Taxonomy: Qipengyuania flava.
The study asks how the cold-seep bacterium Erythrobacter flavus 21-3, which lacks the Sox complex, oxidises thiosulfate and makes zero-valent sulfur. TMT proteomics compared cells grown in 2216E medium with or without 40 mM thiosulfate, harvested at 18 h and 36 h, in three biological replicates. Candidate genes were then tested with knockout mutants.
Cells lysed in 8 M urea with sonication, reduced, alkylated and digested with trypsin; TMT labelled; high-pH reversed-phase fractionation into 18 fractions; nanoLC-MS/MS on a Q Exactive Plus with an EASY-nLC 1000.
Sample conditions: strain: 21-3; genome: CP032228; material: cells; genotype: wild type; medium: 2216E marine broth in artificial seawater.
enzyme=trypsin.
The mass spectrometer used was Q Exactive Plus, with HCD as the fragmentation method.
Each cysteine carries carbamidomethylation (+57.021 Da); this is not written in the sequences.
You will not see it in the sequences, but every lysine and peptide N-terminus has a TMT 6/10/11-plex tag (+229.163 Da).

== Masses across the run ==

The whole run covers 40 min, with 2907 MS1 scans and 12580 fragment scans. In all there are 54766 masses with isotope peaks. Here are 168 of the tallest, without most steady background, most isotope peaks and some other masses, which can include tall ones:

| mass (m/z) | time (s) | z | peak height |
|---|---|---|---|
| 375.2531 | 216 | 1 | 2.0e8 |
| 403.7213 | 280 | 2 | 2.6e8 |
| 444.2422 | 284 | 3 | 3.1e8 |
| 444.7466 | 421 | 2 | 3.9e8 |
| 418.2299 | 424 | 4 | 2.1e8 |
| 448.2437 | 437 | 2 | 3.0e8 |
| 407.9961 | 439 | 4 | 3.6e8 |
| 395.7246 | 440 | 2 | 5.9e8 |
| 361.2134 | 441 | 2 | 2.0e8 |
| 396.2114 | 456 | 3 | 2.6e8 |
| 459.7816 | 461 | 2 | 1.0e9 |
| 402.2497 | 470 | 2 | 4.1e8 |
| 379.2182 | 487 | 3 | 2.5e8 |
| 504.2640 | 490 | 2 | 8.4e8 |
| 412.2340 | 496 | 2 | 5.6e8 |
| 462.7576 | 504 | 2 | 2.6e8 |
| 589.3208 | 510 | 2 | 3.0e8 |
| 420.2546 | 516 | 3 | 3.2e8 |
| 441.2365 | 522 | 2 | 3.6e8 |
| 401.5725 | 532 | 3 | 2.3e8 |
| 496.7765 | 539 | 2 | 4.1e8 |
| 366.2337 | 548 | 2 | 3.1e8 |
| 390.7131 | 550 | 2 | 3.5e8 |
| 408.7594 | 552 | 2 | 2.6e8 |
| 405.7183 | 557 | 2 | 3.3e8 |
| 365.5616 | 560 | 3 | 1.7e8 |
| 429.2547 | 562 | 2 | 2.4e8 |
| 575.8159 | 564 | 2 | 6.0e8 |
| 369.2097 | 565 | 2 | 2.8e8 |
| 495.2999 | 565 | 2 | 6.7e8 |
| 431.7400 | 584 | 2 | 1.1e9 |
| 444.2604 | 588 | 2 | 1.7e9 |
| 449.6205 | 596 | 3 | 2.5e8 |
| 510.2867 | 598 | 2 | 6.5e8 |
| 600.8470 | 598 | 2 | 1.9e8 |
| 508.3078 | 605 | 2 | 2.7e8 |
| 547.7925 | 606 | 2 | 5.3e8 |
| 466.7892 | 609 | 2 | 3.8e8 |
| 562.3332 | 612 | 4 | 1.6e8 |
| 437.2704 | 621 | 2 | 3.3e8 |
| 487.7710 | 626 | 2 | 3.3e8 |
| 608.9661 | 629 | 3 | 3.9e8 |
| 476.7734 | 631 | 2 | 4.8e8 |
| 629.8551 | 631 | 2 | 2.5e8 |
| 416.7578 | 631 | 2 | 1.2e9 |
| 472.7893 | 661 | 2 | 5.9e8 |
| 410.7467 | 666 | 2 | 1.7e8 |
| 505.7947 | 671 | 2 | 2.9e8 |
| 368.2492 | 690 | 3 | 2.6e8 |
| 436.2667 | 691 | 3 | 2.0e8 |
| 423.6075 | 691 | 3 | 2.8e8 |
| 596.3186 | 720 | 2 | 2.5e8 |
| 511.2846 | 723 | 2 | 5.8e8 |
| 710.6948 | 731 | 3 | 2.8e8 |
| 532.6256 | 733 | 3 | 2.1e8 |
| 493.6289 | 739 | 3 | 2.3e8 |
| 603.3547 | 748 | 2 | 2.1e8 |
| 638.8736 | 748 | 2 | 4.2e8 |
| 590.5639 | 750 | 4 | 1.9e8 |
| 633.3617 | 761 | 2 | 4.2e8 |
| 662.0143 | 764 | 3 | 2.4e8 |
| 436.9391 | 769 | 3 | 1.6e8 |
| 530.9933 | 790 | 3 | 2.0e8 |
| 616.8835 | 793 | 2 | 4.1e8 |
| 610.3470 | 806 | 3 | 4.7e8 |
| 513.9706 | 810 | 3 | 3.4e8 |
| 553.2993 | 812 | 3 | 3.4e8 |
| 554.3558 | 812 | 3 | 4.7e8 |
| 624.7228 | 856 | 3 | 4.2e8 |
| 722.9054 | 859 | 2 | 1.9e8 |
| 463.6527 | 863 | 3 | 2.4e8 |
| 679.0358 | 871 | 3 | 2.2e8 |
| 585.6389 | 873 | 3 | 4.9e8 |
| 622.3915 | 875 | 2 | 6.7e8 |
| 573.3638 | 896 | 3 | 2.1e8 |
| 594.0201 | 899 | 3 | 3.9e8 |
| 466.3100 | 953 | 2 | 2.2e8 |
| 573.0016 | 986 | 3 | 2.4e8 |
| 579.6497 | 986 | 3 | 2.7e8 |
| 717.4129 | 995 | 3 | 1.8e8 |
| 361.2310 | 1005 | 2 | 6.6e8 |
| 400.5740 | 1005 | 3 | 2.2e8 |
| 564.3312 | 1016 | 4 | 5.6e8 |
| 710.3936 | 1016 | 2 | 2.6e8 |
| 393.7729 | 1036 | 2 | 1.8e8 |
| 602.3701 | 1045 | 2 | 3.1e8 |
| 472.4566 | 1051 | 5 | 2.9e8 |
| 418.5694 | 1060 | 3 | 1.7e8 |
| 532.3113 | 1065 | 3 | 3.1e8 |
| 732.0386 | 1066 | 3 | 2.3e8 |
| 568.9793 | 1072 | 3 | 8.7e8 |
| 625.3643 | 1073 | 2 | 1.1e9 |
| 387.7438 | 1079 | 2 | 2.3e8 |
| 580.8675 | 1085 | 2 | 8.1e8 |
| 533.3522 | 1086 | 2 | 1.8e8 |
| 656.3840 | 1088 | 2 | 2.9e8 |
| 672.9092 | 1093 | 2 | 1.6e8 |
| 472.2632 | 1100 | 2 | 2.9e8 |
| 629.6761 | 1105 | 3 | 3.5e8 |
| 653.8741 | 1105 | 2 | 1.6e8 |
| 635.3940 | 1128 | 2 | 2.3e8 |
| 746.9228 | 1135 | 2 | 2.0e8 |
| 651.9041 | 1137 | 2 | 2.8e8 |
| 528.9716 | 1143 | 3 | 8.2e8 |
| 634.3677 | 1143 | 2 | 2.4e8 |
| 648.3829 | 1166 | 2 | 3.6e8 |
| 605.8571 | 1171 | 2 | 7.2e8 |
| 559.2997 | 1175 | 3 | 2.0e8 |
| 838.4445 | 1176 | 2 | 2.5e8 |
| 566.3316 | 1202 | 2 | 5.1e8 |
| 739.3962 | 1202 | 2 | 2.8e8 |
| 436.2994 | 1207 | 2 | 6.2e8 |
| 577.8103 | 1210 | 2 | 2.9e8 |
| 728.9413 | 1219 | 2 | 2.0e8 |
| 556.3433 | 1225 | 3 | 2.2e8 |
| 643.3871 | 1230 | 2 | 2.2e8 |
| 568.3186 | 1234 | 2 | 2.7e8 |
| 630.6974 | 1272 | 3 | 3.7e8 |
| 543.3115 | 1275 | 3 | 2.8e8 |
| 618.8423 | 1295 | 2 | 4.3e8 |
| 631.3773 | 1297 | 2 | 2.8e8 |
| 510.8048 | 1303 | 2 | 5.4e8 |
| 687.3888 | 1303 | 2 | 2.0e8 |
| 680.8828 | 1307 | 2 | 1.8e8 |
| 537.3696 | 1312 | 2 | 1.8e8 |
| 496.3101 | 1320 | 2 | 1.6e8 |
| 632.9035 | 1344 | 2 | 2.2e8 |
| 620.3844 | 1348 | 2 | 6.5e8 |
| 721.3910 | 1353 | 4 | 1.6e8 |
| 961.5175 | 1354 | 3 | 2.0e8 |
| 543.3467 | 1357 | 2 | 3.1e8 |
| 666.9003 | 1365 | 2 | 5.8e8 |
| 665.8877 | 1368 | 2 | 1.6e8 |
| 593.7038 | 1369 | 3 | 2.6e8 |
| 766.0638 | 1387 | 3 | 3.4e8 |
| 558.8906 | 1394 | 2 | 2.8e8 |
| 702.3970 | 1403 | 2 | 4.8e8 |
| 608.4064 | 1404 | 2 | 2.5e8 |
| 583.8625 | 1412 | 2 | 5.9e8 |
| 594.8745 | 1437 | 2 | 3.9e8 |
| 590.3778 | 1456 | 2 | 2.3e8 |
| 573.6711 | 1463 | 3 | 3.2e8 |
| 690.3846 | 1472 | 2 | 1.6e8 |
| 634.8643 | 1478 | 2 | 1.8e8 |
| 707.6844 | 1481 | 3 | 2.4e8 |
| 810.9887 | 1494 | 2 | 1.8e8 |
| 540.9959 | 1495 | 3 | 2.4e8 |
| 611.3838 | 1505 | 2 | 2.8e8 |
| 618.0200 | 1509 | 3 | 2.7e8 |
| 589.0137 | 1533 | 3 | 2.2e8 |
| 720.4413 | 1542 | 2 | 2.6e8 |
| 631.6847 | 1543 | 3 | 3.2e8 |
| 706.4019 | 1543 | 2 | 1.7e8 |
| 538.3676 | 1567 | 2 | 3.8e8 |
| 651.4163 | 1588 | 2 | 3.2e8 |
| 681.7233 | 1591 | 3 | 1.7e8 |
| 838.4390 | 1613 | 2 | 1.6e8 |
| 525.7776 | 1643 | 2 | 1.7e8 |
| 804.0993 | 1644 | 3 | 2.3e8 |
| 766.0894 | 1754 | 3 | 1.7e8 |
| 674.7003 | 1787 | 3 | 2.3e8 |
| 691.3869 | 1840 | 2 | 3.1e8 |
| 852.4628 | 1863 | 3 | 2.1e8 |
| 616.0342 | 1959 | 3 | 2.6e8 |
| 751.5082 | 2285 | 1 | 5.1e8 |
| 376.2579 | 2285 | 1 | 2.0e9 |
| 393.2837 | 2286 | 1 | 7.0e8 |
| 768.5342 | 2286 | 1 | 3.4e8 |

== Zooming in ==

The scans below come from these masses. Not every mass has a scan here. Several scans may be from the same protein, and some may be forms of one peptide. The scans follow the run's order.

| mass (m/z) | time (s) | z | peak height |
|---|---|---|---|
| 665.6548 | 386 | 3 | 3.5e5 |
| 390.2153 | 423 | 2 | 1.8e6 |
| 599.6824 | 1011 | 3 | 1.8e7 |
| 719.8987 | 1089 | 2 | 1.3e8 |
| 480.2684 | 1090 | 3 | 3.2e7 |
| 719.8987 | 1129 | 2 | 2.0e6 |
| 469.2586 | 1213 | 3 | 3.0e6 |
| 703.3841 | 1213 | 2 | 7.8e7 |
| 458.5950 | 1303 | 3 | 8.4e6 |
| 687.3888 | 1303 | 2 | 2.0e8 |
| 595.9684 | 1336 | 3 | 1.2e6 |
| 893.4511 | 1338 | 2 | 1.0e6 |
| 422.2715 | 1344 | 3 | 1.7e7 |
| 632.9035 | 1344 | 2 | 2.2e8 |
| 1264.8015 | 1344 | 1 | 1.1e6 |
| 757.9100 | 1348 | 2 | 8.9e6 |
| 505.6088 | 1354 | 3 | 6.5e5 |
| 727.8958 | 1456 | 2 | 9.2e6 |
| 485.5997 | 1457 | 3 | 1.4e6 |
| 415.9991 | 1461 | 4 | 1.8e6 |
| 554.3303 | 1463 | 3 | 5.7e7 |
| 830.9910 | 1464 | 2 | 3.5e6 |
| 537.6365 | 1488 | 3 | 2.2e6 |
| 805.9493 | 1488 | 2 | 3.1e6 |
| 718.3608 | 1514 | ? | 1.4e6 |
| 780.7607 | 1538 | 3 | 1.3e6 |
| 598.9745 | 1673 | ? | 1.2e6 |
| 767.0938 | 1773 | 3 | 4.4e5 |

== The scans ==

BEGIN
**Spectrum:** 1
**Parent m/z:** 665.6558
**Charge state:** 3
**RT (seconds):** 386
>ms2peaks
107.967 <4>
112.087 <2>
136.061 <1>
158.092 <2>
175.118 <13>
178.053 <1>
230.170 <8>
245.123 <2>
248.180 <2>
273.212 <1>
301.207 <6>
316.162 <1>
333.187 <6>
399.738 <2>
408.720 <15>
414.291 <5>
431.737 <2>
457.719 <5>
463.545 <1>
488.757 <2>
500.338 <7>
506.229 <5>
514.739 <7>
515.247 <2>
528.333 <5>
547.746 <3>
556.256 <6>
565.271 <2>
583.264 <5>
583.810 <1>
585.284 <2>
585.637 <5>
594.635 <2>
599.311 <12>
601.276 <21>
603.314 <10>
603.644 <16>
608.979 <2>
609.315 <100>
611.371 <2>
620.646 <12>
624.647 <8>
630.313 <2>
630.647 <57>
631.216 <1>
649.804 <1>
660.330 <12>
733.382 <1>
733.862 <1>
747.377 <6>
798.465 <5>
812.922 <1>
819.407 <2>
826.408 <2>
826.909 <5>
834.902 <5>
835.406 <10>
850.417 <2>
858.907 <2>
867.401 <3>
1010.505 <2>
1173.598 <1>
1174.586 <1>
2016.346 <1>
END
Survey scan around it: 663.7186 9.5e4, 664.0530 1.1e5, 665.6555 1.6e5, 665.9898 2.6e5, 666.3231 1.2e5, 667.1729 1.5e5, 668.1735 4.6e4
Annotation: -
Interpretation: not identified

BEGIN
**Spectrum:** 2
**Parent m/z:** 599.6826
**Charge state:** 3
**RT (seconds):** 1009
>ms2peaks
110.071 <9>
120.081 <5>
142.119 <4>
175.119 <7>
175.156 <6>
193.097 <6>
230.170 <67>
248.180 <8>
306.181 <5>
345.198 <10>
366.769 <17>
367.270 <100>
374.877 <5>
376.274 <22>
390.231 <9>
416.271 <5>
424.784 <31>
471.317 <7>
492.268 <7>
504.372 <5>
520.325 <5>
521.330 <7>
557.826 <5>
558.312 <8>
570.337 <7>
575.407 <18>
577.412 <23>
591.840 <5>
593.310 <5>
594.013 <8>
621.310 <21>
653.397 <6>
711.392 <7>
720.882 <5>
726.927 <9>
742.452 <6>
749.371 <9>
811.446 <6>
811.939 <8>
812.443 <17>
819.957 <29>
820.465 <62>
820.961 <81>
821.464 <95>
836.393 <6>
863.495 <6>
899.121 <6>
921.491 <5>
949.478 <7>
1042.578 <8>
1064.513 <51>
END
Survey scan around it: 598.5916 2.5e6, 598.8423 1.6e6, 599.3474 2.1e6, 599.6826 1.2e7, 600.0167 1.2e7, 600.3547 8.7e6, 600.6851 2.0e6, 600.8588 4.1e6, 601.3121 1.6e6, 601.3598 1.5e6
Annotation:
* 376.274 = y1 +K
* 367.270 = y2^2 +K
* 424.784 = y3^2 +N[Deamidated]
* 653.397 = y7^2
* 726.927 = y8^2 +F
* 345.198 = b1 +D
* 492.268 = b2 +F
* 621.310 = b3 +E
* 749.371 = b4 +Q
* 836.393 = b5 +S
* 949.478 = b6 +L
* 1064.513 = b7 +N[Deamidated]
* 711.392 = b8^2 +K
* 416.271 = y3-NH3^2
* 593.310 = a3
* 921.491 = a6
* 594.013 = precursor-NH3^3
* 120.081 = immonium F
* 230.170 = intact tag
Interpretation: DFEQSLN[Deamidated]KK - very high

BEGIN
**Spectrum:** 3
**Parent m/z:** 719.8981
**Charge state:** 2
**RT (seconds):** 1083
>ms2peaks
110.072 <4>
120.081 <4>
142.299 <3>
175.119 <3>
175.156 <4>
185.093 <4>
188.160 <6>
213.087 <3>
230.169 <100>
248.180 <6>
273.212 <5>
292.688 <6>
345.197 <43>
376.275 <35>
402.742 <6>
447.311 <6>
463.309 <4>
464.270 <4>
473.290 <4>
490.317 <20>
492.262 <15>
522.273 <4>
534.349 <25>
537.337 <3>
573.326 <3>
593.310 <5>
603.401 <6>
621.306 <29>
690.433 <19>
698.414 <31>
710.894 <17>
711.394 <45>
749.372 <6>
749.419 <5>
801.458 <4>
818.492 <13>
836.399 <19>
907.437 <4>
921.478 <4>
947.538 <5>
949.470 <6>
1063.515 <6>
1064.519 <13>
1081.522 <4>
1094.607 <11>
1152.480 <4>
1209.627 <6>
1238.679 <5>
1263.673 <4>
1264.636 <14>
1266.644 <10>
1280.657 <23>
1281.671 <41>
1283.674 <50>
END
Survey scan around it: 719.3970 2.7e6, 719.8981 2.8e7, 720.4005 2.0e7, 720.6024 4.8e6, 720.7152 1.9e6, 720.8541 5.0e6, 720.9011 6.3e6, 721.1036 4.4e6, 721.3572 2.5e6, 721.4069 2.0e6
Relative to scan 2, this peptide measures about 358.24 Da lighter. The peaks in common include that scan's b1, b2, b3, b4, b5, b6 and y1.
Annotation:
* 376.275 = y1 +K
* 490.317 = y2 +N
* 603.401 = y3 +L
* 690.433 = y4 +S
* 818.492 = y5 +Q
* 947.538 = y6 +E
* 1094.607 = y7 +F
* 345.197 = b1 +D
* 492.262 = b2 +F
* 621.306 = b3 +E
* 749.372 = b4 +Q
* 836.399 = b5 +S
* 949.470 = b6 +L
* 1063.515 = b7 +N
* 473.290 = y2-NH3
* 801.458 = y5-NH3
* 464.270 = a2
* 593.310 = a3
* 710.894 = precursor-H2O^2
* 711.394 = precursor-NH3^2
* 120.081 = immonium F
* 230.169 = intact tag
Interpretation: DFEQSLNK - very high

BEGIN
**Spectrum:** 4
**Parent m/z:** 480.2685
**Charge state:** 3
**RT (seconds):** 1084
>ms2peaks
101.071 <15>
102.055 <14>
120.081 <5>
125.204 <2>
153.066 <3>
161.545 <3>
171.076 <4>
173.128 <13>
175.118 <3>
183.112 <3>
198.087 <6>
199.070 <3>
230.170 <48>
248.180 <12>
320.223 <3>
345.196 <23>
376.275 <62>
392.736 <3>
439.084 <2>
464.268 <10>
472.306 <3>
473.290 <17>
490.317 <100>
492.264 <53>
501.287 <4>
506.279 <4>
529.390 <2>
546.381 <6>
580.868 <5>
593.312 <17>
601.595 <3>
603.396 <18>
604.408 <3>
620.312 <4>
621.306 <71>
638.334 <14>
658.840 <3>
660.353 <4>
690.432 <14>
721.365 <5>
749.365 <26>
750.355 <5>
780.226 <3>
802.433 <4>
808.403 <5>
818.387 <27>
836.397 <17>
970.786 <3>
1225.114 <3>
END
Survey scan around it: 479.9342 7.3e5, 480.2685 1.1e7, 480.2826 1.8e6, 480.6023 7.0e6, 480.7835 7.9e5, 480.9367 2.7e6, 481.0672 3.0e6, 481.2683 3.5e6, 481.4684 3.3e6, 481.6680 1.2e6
Same neutral mass as scan 3, in a different charge state and at about the same time. Shared peaks include that scan's b2, b3, b4, b5, y1, y2, y3 and y4.
Annotation:
* 376.275 = y1 +K
* 490.317 = y2 +N
* 603.396 = y3 +L
* 690.432 = y4 +S
* 345.196 = b1 +D
* 492.264 = b2 +F
* 621.306 = b3 +E
* 749.365 = b4 +Q
* 836.397 = b5 +S
* 472.306 = y2-H2O
* 473.290 = y2-NH3
* 818.387 = b5-H2O
* 464.268 = a2
* 593.312 = a3
* 721.365 = a4
* 808.403 = a5
* 101.071 = immonium Q
* 102.055 = immonium E
* 120.081 = immonium F
* 230.170 = intact tag
Interpretation: DFEQSLNK - very high

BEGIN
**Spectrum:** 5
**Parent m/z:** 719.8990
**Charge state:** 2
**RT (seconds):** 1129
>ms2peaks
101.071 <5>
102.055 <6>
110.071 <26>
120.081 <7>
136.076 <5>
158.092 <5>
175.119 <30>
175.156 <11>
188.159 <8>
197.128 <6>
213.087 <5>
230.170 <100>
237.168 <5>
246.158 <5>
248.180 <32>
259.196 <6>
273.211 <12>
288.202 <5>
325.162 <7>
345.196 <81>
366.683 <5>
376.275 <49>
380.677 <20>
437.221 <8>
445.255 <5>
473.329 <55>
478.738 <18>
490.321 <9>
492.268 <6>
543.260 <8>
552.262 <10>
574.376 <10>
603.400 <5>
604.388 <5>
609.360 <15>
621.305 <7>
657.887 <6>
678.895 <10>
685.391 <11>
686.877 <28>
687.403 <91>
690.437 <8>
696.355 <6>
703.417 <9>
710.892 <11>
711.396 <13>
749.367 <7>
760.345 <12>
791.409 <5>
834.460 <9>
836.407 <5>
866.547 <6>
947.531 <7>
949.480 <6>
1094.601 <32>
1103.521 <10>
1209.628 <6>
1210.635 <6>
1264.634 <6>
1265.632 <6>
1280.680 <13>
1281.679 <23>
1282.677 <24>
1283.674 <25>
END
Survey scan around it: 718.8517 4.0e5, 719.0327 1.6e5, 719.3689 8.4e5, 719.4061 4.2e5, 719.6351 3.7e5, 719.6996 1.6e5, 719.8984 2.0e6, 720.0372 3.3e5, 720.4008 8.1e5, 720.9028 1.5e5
Same neutral mass as scan 4, at another charge. Shared peaks include that scan's b2, b3, b4, b5, y1, y2, y3 and y4.
Annotation:
* 376.275 = y1 +K
* 490.321 = y2 +N
* 603.400 = y3 +L
* 690.437 = y4 +S
* 947.531 = y6 +EQ
* 1094.601 = y7 +F
* 345.196 = b1 +D
* 492.268 = b2 +F
* 621.305 = b3 +E
* 749.367 = b4 +Q
* 836.407 = b5 +S
* 949.480 = b6 +L
* 710.892 = precursor-H2O^2
* 101.071 = immonium Q
* 102.055 = immonium E
* 120.081 = immonium F
* 230.170 = intact tag
* 711.396 = precursor-H2O^2+i
Interpretation: DFEQSLNK - very high

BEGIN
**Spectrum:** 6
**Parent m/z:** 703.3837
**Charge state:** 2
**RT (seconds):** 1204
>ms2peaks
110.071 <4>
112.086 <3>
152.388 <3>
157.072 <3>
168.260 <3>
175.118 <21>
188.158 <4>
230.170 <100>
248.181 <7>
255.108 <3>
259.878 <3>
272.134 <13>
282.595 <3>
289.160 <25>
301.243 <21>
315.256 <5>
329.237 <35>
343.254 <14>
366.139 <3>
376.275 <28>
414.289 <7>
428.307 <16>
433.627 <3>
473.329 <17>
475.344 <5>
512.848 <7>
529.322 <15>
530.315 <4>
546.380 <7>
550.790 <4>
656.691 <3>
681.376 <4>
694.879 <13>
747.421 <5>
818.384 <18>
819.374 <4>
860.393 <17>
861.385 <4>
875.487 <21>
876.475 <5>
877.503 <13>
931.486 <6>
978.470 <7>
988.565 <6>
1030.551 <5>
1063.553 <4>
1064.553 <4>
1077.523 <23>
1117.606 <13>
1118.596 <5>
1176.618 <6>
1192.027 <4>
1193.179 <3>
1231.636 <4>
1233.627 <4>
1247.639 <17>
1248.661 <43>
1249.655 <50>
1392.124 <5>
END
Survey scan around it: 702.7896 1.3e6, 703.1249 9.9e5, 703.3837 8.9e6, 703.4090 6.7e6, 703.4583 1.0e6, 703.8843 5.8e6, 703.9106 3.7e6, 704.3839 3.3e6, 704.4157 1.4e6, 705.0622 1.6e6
Annotation:
* 175.118 = y1 +R
* 289.160 = y2 +N
* 978.470 = y7
* 1077.523 = y8 +V
* 329.237 = b1 +V
* 428.307 = b2 +V
* 747.421 = b4 +TW[Dioxidation]
* 875.487 = b5 +Q
* 988.565 = b6 +L
* 1117.606 = b7 +E
* 1231.636 = b8 +N
* 272.134 = y2-NH3
* 860.393 = y6-NH3
* 301.243 = a1
* 694.879 = precursor-NH3^2
* 112.086 = immonium R-NH3
* 230.170 = intact tag
Interpretation: VVTW[Dioxidation]QLENR - high

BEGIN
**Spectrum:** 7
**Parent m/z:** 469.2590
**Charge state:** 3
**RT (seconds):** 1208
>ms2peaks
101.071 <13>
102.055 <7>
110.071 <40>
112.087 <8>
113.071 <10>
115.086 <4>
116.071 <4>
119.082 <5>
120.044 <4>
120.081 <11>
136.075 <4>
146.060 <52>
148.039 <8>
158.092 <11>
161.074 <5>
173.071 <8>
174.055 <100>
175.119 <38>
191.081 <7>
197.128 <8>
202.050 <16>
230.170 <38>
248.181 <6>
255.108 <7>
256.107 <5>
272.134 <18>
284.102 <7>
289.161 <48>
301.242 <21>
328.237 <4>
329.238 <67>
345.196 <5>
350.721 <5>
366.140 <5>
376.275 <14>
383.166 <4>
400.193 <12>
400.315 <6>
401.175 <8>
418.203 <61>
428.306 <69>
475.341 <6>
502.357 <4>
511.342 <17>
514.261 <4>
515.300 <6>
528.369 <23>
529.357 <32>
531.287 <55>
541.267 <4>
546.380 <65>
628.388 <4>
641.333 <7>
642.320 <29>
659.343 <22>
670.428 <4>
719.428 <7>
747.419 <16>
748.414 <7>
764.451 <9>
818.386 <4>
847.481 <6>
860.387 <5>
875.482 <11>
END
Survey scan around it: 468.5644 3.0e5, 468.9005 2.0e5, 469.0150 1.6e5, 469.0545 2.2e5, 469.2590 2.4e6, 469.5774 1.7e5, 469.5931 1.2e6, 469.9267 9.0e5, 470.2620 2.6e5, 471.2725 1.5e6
The same neutral mass as scan 6, at another charge and at about the same time. Shared peaks include that scan's b1, b2, b4, b5, y1 and y2.
Annotation:
* 175.119 = y1 +R
* 289.161 = y2 +N
* 418.203 = y3 +E
* 531.287 = y4 +L
* 659.343 = y5 +Q
* 329.238 = b1 +V
* 428.306 = b2 +V
* 529.357 = b3 +T
* 747.419 = b4 +W[Dioxidation]
* 875.482 = b5 +Q
* 158.092 = y1-NH3
* 272.134 = y2-NH3
* 400.193 = y3-H2O
* 401.175 = y3-NH3
* 514.261 = y4-NH3
* 641.333 = y5-H2O
* 642.320 = y5-NH3
* 860.387 = y6-NH3
* 511.342 = b3-H2O
* 301.242 = a1
* 400.315 = a2
* 719.428 = a4
* 847.481 = a5
* 101.071 = immonium Q
* 102.055 = immonium E
* 112.087 = immonium R-NH3
* 230.170 = intact tag
Interpretation: VVTW[Dioxidation]QLENR - high

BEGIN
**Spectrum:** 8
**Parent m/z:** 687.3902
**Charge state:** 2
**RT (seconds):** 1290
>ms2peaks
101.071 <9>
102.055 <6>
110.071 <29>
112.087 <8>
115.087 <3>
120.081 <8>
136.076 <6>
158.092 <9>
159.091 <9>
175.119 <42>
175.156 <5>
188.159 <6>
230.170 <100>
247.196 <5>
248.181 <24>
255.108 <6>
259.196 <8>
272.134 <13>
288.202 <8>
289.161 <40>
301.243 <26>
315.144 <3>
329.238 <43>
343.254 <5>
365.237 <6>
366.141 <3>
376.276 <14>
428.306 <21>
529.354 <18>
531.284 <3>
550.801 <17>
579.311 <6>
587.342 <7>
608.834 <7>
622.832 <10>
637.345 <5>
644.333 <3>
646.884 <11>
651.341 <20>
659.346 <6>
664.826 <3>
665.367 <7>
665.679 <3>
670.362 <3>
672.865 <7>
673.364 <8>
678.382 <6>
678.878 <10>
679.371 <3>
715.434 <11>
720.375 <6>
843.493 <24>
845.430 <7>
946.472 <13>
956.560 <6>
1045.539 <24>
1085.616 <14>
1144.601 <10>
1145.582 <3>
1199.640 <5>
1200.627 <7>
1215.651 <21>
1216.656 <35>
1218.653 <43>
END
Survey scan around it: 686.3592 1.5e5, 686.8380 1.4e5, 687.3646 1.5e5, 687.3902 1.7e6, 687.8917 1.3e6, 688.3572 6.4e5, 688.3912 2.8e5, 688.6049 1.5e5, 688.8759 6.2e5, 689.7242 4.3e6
Relative to scan 6, the neutral mass is about 31.99 Da lighter. The peaks in common include that scan's b1, b2, y1 and y2. Shifted by that mass: that scan's b4 to 715.434, b5 to 843.493, b7 to 1085.616, y7 to 946.472, y8 to 1045.539.
Annotation:
* 175.119 = y1 +R
* 289.161 = y2 +N
* 531.284 = y4 +LE
* 659.346 = y5 +Q
* 845.430 = y6 +W
* 946.472 = y7 +T
* 1045.539 = y8 +V
* 329.238 = b1 +V
* 428.306 = b2 +V
* 529.354 = b3 +T
* 715.434 = b4 +W
* 843.493 = b5 +Q
* 1085.616 = b7 +LE
* 158.092 = y1-NH3
* 272.134 = y2-NH3
* 301.243 = a1
* 678.382 = precursor-H2O^2
* 678.878 = precursor-NH3^2
* 315.144 = int WQ
* 101.071 = immonium Q
* 102.055 = immonium E
* 112.087 = immonium R-NH3
* 159.091 = immonium W
* 230.170 = intact tag
Interpretation: VVTWQLENR - very high

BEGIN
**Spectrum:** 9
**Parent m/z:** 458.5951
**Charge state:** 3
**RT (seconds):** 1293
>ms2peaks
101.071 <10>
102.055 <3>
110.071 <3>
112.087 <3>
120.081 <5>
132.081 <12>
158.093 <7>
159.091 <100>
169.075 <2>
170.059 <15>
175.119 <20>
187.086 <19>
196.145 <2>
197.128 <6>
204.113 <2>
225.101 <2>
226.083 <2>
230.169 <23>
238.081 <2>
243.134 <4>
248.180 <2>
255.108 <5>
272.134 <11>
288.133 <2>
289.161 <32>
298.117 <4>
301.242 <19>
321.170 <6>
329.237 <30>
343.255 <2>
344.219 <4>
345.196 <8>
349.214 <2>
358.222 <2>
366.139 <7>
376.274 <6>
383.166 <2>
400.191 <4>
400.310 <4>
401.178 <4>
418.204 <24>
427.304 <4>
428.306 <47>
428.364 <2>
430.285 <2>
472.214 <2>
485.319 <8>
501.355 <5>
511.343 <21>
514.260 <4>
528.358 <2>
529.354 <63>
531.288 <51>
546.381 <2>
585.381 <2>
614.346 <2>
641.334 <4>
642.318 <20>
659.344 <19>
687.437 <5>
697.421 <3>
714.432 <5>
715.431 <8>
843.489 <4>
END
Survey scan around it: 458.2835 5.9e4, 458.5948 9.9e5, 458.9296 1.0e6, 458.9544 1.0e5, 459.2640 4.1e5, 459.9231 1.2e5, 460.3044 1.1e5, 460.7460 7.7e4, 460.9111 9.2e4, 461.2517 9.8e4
The same neutral mass as scan 8, at another charge and at about the same time. The peaks in common include scan 8's b2, b3, b4, b5, y1, y2, y4 and y5.
Annotation:
* 175.119 = y1 +R
* 289.161 = y2 +N
* 418.204 = y3 +E
* 531.288 = y4 +L
* 659.344 = y5 +Q
* 329.237 = b1 +V
* 428.306 = b2 +V
* 529.354 = b3 +T
* 715.431 = b4 +W
* 843.489 = b5 +Q
* 158.093 = y1-NH3
* 272.134 = y2-NH3
* 400.191 = y3-H2O
* 401.178 = y3-NH3
* 514.260 = y4-NH3
* 641.334 = y5-H2O
* 642.318 = y5-NH3
* 321.170 = y5-H2O^2
* 511.343 = b3-H2O
* 697.421 = b4-H2O
* 301.242 = a1
* 400.310 = a2
* 501.355 = a3
* 687.437 = a4
* 243.134 = int LE
* 288.133 = int TW
* 101.071 = immonium Q
* 102.055 = immonium E
* 112.087 = immonium R-NH3
* 159.091 = immonium W
* 230.169 = intact tag
Interpretation: VVTWQLENR - very high

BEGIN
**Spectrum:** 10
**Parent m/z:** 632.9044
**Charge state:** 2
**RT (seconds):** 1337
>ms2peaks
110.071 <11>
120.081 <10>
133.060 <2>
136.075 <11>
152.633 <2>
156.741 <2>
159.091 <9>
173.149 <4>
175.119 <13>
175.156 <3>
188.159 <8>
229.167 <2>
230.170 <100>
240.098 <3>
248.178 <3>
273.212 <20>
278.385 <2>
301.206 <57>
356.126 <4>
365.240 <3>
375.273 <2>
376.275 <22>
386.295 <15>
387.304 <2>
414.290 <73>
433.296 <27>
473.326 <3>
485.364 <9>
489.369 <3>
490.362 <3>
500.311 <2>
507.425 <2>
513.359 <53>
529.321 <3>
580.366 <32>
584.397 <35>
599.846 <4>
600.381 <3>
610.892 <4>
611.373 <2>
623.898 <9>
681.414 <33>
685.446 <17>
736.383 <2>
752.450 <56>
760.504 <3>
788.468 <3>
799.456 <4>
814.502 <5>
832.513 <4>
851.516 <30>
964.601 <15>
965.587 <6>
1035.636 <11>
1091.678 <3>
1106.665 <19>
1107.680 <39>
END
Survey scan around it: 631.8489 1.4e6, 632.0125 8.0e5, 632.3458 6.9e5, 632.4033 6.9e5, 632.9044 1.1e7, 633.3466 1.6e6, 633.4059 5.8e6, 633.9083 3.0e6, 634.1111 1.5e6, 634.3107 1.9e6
Annotation:
* 376.275 = y1 +K
* 433.296 = y2 +G
* 580.366 = y3 +F
* 681.414 = y4 +T
* 752.450 = y5 +A
* 851.516 = y6 +V
* 964.601 = y7 +L
* 301.206 = b1 +A
* 414.290 = b2 +L
* 513.359 = b3 +V
* 584.397 = b4 +A
* 685.446 = b5 +T
* 832.513 = b6 +F
* 814.502 = b6-H2O
* 273.212 = a1
* 386.295 = a2
* 485.364 = a3
* 623.898 = precursor-H2O^2
* 120.081 = immonium F
* 230.170 = intact tag
Interpretation: ALVATFGK - very high

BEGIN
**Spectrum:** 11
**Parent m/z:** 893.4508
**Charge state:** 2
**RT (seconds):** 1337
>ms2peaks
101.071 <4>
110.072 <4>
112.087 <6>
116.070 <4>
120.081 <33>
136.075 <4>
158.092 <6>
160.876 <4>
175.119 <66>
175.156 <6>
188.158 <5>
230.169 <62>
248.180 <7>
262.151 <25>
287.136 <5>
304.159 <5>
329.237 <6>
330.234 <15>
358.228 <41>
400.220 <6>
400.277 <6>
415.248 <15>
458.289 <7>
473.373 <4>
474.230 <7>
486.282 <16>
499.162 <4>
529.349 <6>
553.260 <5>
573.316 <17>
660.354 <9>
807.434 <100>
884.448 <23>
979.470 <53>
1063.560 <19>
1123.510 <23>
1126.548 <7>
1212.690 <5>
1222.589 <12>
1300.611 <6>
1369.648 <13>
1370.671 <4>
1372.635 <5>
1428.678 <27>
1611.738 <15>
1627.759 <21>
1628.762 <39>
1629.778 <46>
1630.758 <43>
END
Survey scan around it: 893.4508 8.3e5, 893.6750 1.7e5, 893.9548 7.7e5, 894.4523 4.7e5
Annotation:
* 175.119 = y1 +R
* 304.159 = y2 +E
* 1126.548 = y10
* 1300.611 = y12 +SS
* 1428.678 = y14 +GA
* 358.228 = b1 +Q
* 415.248 = b2 +G
* 486.282 = b3 +A
* 573.316 = b4 +S
* 660.354 = b5 +S
* 807.434 = b6 +F
* 979.470 = b8 +GD
* 1123.510 = b10 +SG
* 1222.589 = b11 +V
* 1369.648 = b12 +F
* 158.092 = y1-NH3
* 287.136 = y2-NH3
* 400.220 = y3-NH3
* 330.234 = a1
* 458.289 = a3
* 884.448 = precursor-H2O^2
* 101.071 = immonium Q
* 112.087 = immonium R-NH3
* 120.081 = immonium F
* 230.169 = intact tag
Interpretation: QGASSFGDSGVFLER - very high

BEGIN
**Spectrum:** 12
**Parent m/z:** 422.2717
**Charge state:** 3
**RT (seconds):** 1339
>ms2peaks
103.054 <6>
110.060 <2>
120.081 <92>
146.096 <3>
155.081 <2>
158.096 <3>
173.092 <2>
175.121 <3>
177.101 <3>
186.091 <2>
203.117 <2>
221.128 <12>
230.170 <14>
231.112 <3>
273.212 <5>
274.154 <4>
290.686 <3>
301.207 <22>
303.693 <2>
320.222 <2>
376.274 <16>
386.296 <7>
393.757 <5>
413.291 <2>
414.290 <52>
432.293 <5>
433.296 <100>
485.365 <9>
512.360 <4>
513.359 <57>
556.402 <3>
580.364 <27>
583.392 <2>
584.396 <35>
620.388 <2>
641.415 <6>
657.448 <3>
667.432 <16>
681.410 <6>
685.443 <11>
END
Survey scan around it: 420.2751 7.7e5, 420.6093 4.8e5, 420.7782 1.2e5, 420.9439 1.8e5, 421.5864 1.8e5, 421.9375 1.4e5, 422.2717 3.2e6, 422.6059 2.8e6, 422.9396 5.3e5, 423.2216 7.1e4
The same neutral mass as scan 10, at another charge and at about the same time. The peaks in common include that scan's b2, b3, b4, b5, y1, y2, y3 and y4.
Annotation:
* 376.274 = y1 +K
* 433.296 = y2 +G
* 580.364 = y3 +F
* 290.686 = y3^2
* 681.410 = y4 +T
* 301.207 = b1 +A
* 414.290 = b2 +L
* 513.359 = b3 +V
* 584.396 = b4 +A
* 685.443 = b5 +T
* 667.432 = b5-H2O
* 273.212 = a1
* 386.296 = a2
* 485.365 = a3
* 556.402 = a4
* 657.448 = a5
* 155.081 = int AT-H2O
* 173.092 = int AT
* 120.081 = immonium F
* 230.170 = intact tag
Interpretation: ALVATFGK - very high

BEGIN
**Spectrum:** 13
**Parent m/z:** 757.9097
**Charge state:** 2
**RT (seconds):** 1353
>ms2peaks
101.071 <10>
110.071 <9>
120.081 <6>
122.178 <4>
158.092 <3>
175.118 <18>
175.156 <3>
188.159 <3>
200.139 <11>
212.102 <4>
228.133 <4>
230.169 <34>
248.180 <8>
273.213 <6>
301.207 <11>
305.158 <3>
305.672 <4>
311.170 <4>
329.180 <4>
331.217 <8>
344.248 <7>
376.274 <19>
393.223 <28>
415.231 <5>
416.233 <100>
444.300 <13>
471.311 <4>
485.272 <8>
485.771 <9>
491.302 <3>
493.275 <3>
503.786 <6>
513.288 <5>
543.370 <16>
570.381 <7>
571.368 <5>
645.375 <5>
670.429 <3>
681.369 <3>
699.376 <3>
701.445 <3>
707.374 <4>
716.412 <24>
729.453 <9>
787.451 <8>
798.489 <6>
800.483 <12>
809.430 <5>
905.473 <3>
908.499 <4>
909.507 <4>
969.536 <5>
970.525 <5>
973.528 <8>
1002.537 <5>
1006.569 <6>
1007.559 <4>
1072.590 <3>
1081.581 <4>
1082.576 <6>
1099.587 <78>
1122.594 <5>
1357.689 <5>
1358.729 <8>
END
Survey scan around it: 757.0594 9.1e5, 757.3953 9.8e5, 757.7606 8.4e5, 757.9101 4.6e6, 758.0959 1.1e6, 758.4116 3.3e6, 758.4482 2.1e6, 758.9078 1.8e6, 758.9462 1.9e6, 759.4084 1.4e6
Annotation:
* 175.118 = y1 +R
* 393.223 = y3 +AF
* 905.473 = y8
* 1002.537 = y9 +P
* 1099.587 = y10 +P
* 301.207 = b1 +A
* 416.233 = b2 +D
* 513.288 = b3 +P
* 681.369 = b5 +PA
* 809.430 = b6 +Q
* 908.499 = b7 +V
* 1007.559 = b8 +V
* 1122.594 = b9 +D
* 158.092 = y1-NH3
* 305.158 = y2-NH3
* 1081.581 = y10-H2O
* 1082.576 = y10-NH3
* 273.213 = a1
* 200.139 = int QV-CO
* 228.133 = int QV
* 493.275 = int PPAQV
* 101.071 = immonium Q
* 120.081 = immonium F
* 230.169 = intact tag
Interpretation: ADPPAQVVDAFR - very high
Likely also present: TLVWAPQDK (2+), giving y1 376.274, b2 444.300, y2 491.302, b3 543.370, y4 716.412, b4 729.453, y5 787.451, b5 800.483, y6 973.528, y7 1072.590

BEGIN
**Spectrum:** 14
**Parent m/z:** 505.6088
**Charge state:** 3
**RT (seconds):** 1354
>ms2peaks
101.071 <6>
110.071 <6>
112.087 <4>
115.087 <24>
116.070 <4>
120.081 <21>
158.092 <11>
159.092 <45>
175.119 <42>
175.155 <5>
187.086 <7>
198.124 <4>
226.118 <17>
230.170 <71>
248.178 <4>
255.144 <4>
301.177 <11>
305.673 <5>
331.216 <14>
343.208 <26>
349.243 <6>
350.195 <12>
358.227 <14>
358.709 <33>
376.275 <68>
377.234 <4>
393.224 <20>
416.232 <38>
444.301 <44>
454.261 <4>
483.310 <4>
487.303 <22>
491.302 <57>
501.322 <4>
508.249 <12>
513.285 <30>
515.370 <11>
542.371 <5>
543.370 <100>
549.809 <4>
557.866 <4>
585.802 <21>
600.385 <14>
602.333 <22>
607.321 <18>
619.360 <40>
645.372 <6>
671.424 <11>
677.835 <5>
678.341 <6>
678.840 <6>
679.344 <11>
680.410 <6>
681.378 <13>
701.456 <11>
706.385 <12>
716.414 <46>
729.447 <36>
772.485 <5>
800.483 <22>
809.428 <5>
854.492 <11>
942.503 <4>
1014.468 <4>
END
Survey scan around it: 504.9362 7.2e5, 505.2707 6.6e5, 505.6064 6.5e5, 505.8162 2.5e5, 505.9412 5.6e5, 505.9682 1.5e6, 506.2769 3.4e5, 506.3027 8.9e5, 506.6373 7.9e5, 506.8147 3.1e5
The same neutral mass as scan 13, at another charge and at about the same time. Shared peaks include that scan's b2, b3, b5, b6, y1 and y3.
Annotation:
* 175.119 = y1 +R
* 393.224 = y3 +AF
* 508.249 = y4 +D
* 607.321 = y5 +V
* 706.385 = y6 +V
* 416.232 = b2 +AD
* 513.285 = b3 +P
* 681.378 = b5 +PA
* 809.428 = b6 +Q
* 158.092 = y1-NH3
* 101.071 = immonium Q
* 112.087 = immonium R-NH3
* 120.081 = immonium F
* 230.170 = intact tag
Interpretation: ADPPAQVVDAFR - very high
Likely also present: TLVWAPQDK (3+), giving y1 376.275, b2 444.301, y2 491.302, b3 543.370, y3 619.360, y4 716.414, b4 729.447, b5 800.483

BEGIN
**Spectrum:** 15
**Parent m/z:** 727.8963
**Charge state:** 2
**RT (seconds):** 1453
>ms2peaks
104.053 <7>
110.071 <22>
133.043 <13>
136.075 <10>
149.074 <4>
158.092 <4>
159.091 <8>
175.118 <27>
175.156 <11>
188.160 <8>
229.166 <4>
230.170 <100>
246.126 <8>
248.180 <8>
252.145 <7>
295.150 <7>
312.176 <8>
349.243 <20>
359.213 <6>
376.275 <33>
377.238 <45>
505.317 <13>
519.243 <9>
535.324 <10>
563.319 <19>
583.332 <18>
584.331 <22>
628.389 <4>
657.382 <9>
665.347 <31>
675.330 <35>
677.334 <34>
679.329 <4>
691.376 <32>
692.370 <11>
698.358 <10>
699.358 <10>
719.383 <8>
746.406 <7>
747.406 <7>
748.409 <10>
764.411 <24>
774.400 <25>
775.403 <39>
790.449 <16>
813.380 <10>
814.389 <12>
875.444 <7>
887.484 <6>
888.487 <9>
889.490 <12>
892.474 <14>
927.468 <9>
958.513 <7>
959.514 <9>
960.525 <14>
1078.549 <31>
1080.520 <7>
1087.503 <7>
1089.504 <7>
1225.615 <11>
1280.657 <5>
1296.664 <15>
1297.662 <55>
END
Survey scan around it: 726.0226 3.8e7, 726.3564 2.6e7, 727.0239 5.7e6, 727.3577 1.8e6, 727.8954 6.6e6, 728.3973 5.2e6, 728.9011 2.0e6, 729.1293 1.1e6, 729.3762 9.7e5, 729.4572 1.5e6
Annotation:
* 376.275 = y1 +K
* 505.317 = y2 +E
* 665.347 = y3 +C
* 764.411 = y4 +V
* 892.474 = y5 +Q
* 1078.549 = y6 +W
* 377.238 = b1 +F
* 563.319 = b2 +W
* 691.376 = b3 +Q
* 790.449 = b4 +V
* 746.406 = y4-H2O
* 875.444 = y5-NH3
* 349.243 = a1
* 535.324 = a2
* 719.383 = precursor-NH3^2
* 133.043 = immonium C(cam)
* 159.091 = immonium W
* 230.170 = intact tag
Interpretation: FWQVCEK - very high

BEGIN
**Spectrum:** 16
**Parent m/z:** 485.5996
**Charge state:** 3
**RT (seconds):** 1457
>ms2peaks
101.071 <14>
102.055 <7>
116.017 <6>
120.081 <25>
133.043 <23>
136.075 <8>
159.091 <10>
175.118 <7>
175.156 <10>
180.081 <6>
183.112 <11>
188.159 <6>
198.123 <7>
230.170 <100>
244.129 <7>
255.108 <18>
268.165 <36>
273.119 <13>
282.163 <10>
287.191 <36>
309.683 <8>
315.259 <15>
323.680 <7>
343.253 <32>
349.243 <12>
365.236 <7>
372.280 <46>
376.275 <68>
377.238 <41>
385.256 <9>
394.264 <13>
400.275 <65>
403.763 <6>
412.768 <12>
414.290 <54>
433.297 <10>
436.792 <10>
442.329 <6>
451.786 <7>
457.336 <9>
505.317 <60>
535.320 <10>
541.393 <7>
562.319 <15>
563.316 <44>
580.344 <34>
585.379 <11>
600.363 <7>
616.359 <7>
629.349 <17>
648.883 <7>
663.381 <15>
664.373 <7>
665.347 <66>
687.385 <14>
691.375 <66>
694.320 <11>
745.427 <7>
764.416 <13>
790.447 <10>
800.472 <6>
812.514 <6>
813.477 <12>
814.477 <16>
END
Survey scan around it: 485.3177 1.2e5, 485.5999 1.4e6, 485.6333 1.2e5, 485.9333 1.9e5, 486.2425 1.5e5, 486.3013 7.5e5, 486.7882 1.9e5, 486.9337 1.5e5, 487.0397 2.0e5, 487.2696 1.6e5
Same neutral mass as scan 15, at another charge and at about the same time. The peaks in common include scan 15's b1, b2, b3, b4, y1, y2, y3 and y4.
Annotation:
* 376.275 = y1 +K
* 505.317 = y2 +E
* 665.347 = y3 +C
* 764.416 = y4 +V
* 377.238 = b1 +F
* 563.316 = b2 +W
* 691.375 = b3 +Q
* 790.447 = b4 +V
* 349.243 = a1
* 535.320 = a2
* 663.381 = a3
* 101.071 = immonium Q
* 102.055 = immonium E
* 120.081 = immonium F
* 133.043 = immonium C(cam)
* 159.091 = immonium W
* 230.170 = intact tag
Interpretation: FWQVCEK - very high

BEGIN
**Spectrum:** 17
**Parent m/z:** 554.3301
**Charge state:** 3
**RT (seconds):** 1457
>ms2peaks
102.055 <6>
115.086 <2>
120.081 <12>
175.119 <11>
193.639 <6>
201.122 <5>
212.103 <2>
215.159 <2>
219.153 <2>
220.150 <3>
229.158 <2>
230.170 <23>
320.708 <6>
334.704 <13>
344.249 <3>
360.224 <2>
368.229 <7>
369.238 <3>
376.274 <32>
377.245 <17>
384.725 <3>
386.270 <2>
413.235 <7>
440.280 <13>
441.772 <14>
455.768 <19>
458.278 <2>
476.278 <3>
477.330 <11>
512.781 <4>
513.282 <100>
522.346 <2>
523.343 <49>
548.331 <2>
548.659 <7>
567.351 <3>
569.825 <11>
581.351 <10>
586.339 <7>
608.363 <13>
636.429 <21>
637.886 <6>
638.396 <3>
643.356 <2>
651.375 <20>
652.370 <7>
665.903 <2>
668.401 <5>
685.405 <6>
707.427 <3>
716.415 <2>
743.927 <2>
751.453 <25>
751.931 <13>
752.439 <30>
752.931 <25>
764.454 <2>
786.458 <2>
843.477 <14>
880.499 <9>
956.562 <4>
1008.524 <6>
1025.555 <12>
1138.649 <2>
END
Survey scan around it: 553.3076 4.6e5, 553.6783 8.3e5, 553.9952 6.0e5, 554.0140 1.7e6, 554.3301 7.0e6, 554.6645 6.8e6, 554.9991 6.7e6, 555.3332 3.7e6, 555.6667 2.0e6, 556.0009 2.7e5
Annotation:
* 376.274 = y1 +K
* 523.343 = y2 +F
* 636.429 = y3 +I
* 751.453 = y4 +D
* 880.499 = y5 +E
* 386.270 = b1 +R
* 193.639 = b1^2
* 229.158 = b2^2 +A
* 668.401 = b4 +PN
* 334.704 = b4^2
* 455.768 = b6^2 +IE
* 1025.555 = b7 +D
* 513.282 = b7^2
* 1138.649 = b8 +I
* 569.825 = b8^2
* 643.356 = b9^2 +F
* 440.280 = b2-NH3
* 220.150 = b2-H2O^2
* 651.375 = b4-NH3
* 764.454 = b5-NH3
* 1008.524 = b7-NH3
* 548.331 = precursor-H2O^3
* 548.659 = precursor-NH3^3
* 212.103 = int PN
* 102.055 = immonium E
* 120.081 = immonium F
* 230.170 = intact tag
Interpretation: RAPNIEDIFK - very high
Likely also present: EVAGVTGLVMTK (3+), giving b2 458.278, b4 586.339, y3 608.363, b5 685.405, y4 707.427, b6 786.458, b7 843.477, b8 956.562

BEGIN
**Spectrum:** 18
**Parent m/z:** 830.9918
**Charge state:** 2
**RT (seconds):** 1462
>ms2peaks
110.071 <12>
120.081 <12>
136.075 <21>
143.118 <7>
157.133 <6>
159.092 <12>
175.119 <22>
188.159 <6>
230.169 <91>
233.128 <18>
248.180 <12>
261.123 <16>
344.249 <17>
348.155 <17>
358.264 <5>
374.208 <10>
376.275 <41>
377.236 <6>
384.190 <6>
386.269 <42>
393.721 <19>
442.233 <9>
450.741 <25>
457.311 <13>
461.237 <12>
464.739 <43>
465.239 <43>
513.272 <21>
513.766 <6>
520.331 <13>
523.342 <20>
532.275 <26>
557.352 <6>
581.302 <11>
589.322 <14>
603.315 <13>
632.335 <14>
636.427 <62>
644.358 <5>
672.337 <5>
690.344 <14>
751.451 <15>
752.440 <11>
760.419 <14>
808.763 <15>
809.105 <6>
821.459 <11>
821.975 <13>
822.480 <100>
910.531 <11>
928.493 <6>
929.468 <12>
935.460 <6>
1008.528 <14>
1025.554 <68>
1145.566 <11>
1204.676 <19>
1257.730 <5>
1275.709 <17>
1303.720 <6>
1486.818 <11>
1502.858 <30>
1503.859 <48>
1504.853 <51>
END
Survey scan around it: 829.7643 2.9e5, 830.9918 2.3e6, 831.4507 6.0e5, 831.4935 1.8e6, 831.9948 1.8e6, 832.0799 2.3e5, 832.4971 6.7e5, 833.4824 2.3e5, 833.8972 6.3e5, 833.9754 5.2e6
Same neutral mass as scan 17, at another charge and at about the same time. Recurring here: scan 17's b1, b7, y1, y2, y3 and y4.
Annotation:
* 376.275 = y1 +K
* 523.342 = y2 +F
* 636.427 = y3 +I
* 751.451 = y4 +D
* 1204.676 = y8
* 1275.709 = y9 +A
* 386.269 = b1 +R
* 457.311 = b2 +A
* 910.531 = b6
* 1025.554 = b7 +D
* 358.264 = y1-H2O
* 1008.528 = b7-NH3
* 821.975 = precursor-H2O^2
* 822.480 = precursor-NH3^2
* 120.081 = immonium F
* 230.169 = intact tag
Interpretation: RAPNIEDIFK - very high

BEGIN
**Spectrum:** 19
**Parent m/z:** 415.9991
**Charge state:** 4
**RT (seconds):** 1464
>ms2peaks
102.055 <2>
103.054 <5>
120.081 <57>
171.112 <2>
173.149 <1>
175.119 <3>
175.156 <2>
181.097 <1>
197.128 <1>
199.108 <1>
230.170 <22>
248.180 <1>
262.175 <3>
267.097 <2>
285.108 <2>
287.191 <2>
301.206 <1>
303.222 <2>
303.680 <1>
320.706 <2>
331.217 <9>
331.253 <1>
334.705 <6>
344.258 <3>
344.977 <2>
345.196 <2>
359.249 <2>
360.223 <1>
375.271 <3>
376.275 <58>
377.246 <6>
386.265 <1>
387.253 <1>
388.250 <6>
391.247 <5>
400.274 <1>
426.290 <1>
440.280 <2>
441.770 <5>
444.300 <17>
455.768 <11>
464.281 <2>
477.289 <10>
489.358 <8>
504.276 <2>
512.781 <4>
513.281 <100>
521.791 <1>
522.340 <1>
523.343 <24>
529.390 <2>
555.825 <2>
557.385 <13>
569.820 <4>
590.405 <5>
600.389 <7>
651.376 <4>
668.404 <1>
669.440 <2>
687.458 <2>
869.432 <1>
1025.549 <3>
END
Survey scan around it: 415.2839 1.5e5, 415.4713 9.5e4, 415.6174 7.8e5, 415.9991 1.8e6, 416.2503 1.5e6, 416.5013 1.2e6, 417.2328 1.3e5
Same neutral mass as scan 17, in a different charge state and at about the same time. Shared peaks include scan 17's b4, b4^2, b6^2, b7, b7^2, b8^2, y1 and y2.
Annotation:
* 376.275 = y1 +K
* 523.343 = y2 +F
* 262.175 = y2^2
* 668.404 = b4
* 334.705 = b4^2
* 391.247 = b5^2 +I
* 455.768 = b6^2 +E
* 1025.549 = b7 +D
* 513.281 = b7^2
* 569.820 = b8^2 +I
* 359.249 = y1-NH3
* 440.280 = b2-NH3
* 651.376 = b4-NH3
* 504.276 = b7-H2O^2
* 102.055 = immonium E
* 120.081 = immonium F
* 230.170 = intact tag
Interpretation: RAPNIEDIFK - very high

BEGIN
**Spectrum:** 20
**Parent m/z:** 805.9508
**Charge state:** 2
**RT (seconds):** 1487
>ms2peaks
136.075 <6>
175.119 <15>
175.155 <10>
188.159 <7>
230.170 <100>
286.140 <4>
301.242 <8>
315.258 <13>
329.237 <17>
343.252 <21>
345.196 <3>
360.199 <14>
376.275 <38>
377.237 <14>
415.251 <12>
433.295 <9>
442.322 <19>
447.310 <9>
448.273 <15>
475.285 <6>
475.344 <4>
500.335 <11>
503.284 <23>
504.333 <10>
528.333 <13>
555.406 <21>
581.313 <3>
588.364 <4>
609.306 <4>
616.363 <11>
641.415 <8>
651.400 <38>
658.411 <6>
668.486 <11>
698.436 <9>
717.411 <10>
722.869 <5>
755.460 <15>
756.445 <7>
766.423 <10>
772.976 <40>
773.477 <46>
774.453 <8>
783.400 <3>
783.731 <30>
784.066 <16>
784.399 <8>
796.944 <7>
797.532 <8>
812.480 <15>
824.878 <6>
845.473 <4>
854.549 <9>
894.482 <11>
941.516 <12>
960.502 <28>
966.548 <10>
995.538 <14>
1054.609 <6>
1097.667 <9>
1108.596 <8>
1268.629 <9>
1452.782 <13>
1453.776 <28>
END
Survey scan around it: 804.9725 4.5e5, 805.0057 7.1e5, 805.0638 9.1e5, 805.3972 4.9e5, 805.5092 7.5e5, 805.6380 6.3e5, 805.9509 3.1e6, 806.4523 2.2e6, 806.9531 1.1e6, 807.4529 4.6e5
Annotation:
* 376.275 = y1 +K
* 447.310 = y2 +A
* 504.333 = y3 +G
* 651.400 = y4 +F
* 766.423 = y5 +D
* 894.482 = y7 +GA
* 995.538 = y8 +T
* 1268.629 = y10 +CL
* 343.252 = b1 +L
* 503.284 = b2 +C
* 616.363 = b3 +L
* 717.411 = b4 +T
* 845.473 = b6 +GA
* 960.502 = b7 +D
* 315.258 = a1
* 475.285 = a2
* 588.364 = a3
* 796.944 = precursor-H2O^2
* 230.170 = intact tag
Interpretation: LCLTGADFGAK - very high

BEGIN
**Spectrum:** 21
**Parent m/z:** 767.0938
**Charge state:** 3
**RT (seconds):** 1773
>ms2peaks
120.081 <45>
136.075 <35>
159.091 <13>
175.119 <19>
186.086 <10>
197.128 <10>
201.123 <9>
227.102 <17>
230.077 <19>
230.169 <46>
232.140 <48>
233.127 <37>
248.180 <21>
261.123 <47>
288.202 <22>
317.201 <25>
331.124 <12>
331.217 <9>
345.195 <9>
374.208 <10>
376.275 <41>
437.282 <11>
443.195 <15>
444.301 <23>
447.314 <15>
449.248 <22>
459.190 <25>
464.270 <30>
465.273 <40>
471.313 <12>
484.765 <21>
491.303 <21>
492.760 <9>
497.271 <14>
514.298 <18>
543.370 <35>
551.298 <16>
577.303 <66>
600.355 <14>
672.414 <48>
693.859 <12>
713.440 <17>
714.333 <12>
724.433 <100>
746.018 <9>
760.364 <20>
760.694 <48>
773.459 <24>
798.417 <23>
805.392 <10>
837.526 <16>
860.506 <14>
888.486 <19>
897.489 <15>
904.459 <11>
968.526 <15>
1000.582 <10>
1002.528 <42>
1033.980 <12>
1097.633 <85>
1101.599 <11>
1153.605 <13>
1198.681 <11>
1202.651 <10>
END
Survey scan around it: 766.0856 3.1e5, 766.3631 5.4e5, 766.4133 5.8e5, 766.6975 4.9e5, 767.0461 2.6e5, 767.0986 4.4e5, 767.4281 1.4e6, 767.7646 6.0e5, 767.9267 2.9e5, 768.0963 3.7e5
Annotation:
* 175.119 = y1 +R
* 288.202 = y2 +I
* 514.298 = y4 +PE
* 724.433 = y6 +PL
* 1000.582 = y8 +YL
* 1097.633 = y9 +P
* 1198.681 = y10 +T
* 331.217 = b1 +T
* 444.301 = b2 +I
* 543.370 = b3 +V
* 672.414 = b4 +E
* 773.459 = b5 +T
* 888.486 = b6 +N[Deamidated]
* 1002.528 = b7 +N
* 1101.599 = b8 +V
* 1202.651 = b9 +T
* 497.271 = y4-NH3
* 331.124 = int TN[Deamidated]N
* 374.208 = int PYL
* 136.075 = immonium Y
* 230.169 = intact tag
Interpretation: TIVETN[Deamidated]NVTPYLPLPEIR - high

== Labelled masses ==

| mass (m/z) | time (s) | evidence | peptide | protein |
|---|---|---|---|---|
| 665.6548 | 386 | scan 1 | not assigned | - |
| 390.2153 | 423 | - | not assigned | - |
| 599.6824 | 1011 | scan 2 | DFEQSLN[Deamidated]KK | rplD |
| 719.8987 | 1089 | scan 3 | DFEQSLNK | rplD |
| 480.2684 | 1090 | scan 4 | DFEQSLNK | rplD |
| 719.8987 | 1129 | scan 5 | DFEQSLNK | rplD |
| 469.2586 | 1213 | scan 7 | VVTW[Dioxidation]QLENR | rplD |
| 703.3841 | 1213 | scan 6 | VVTW[Dioxidation]QLENR | rplD |
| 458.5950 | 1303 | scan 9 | VVTWQLENR | rplD |
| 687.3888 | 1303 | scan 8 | VVTWQLENR | rplD |
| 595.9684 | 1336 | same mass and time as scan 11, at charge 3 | QGASSFGDSGVFLER | uca |
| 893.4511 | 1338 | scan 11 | QGASSFGDSGVFLER | uca |
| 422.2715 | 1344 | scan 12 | ALVATFGK | rplD |
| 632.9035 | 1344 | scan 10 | ALVATFGK | rplD |
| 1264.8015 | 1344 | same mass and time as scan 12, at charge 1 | ALVATFGK | rplD |
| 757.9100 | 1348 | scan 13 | ADPPAQVVDAFR | Protease modulator HflK (A0A222ES42) |
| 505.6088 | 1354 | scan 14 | ADPPAQVVDAFR | Protease modulator HflK (A0A222ES42) |
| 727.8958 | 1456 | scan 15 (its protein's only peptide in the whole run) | FWQVCEK | acs (rests on one peptide) |
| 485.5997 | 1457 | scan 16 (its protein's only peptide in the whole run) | FWQVCEK | acs (rests on one peptide) |
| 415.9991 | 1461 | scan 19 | RAPNIEDIFK | Protease modulator HflK (A0A222ES42) |
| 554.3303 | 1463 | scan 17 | RAPNIEDIFK | Protease modulator HflK (A0A222ES42) |
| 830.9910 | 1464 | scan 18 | RAPNIEDIFK | Protease modulator HflK (A0A222ES42) |
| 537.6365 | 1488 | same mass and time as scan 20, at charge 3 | LCLTGADFGAK | uca |
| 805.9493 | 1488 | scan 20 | LCLTGADFGAK | uca |
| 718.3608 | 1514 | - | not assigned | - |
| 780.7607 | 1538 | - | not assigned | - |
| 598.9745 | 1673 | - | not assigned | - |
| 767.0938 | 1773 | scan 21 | TIVETN[Deamidated]NVTPYLPLPEIR | Protease modulator HflK (A0A222ES42) |

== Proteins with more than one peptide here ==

- Scans 2, 3, 4, 5, 6, 7, 8, 9, 10 and 12: 4 peptides of Large ribosomal subunit protein uL4 (rplD, A0A222ETN7, Qipengyuania flava). These scans cover residues 35-43, 95-103 and 136-143 of its 207 residues.
- Scans 11 and 20: 2 peptides of Urea carboxylase (uca, A0A5P6N9D3, Qipengyuania flava). These scans cover residues 187-201 and 519-529 of its 1202 residues.
- Scans 13, 14, 17, 18, 19 and 21: 3 peptides of Protease modulator HflK (D0Y83_15690, A0A222ES42, Qipengyuania flava). These scans cover residues 64-73, 274-285 and 352-369 of its 387 residues.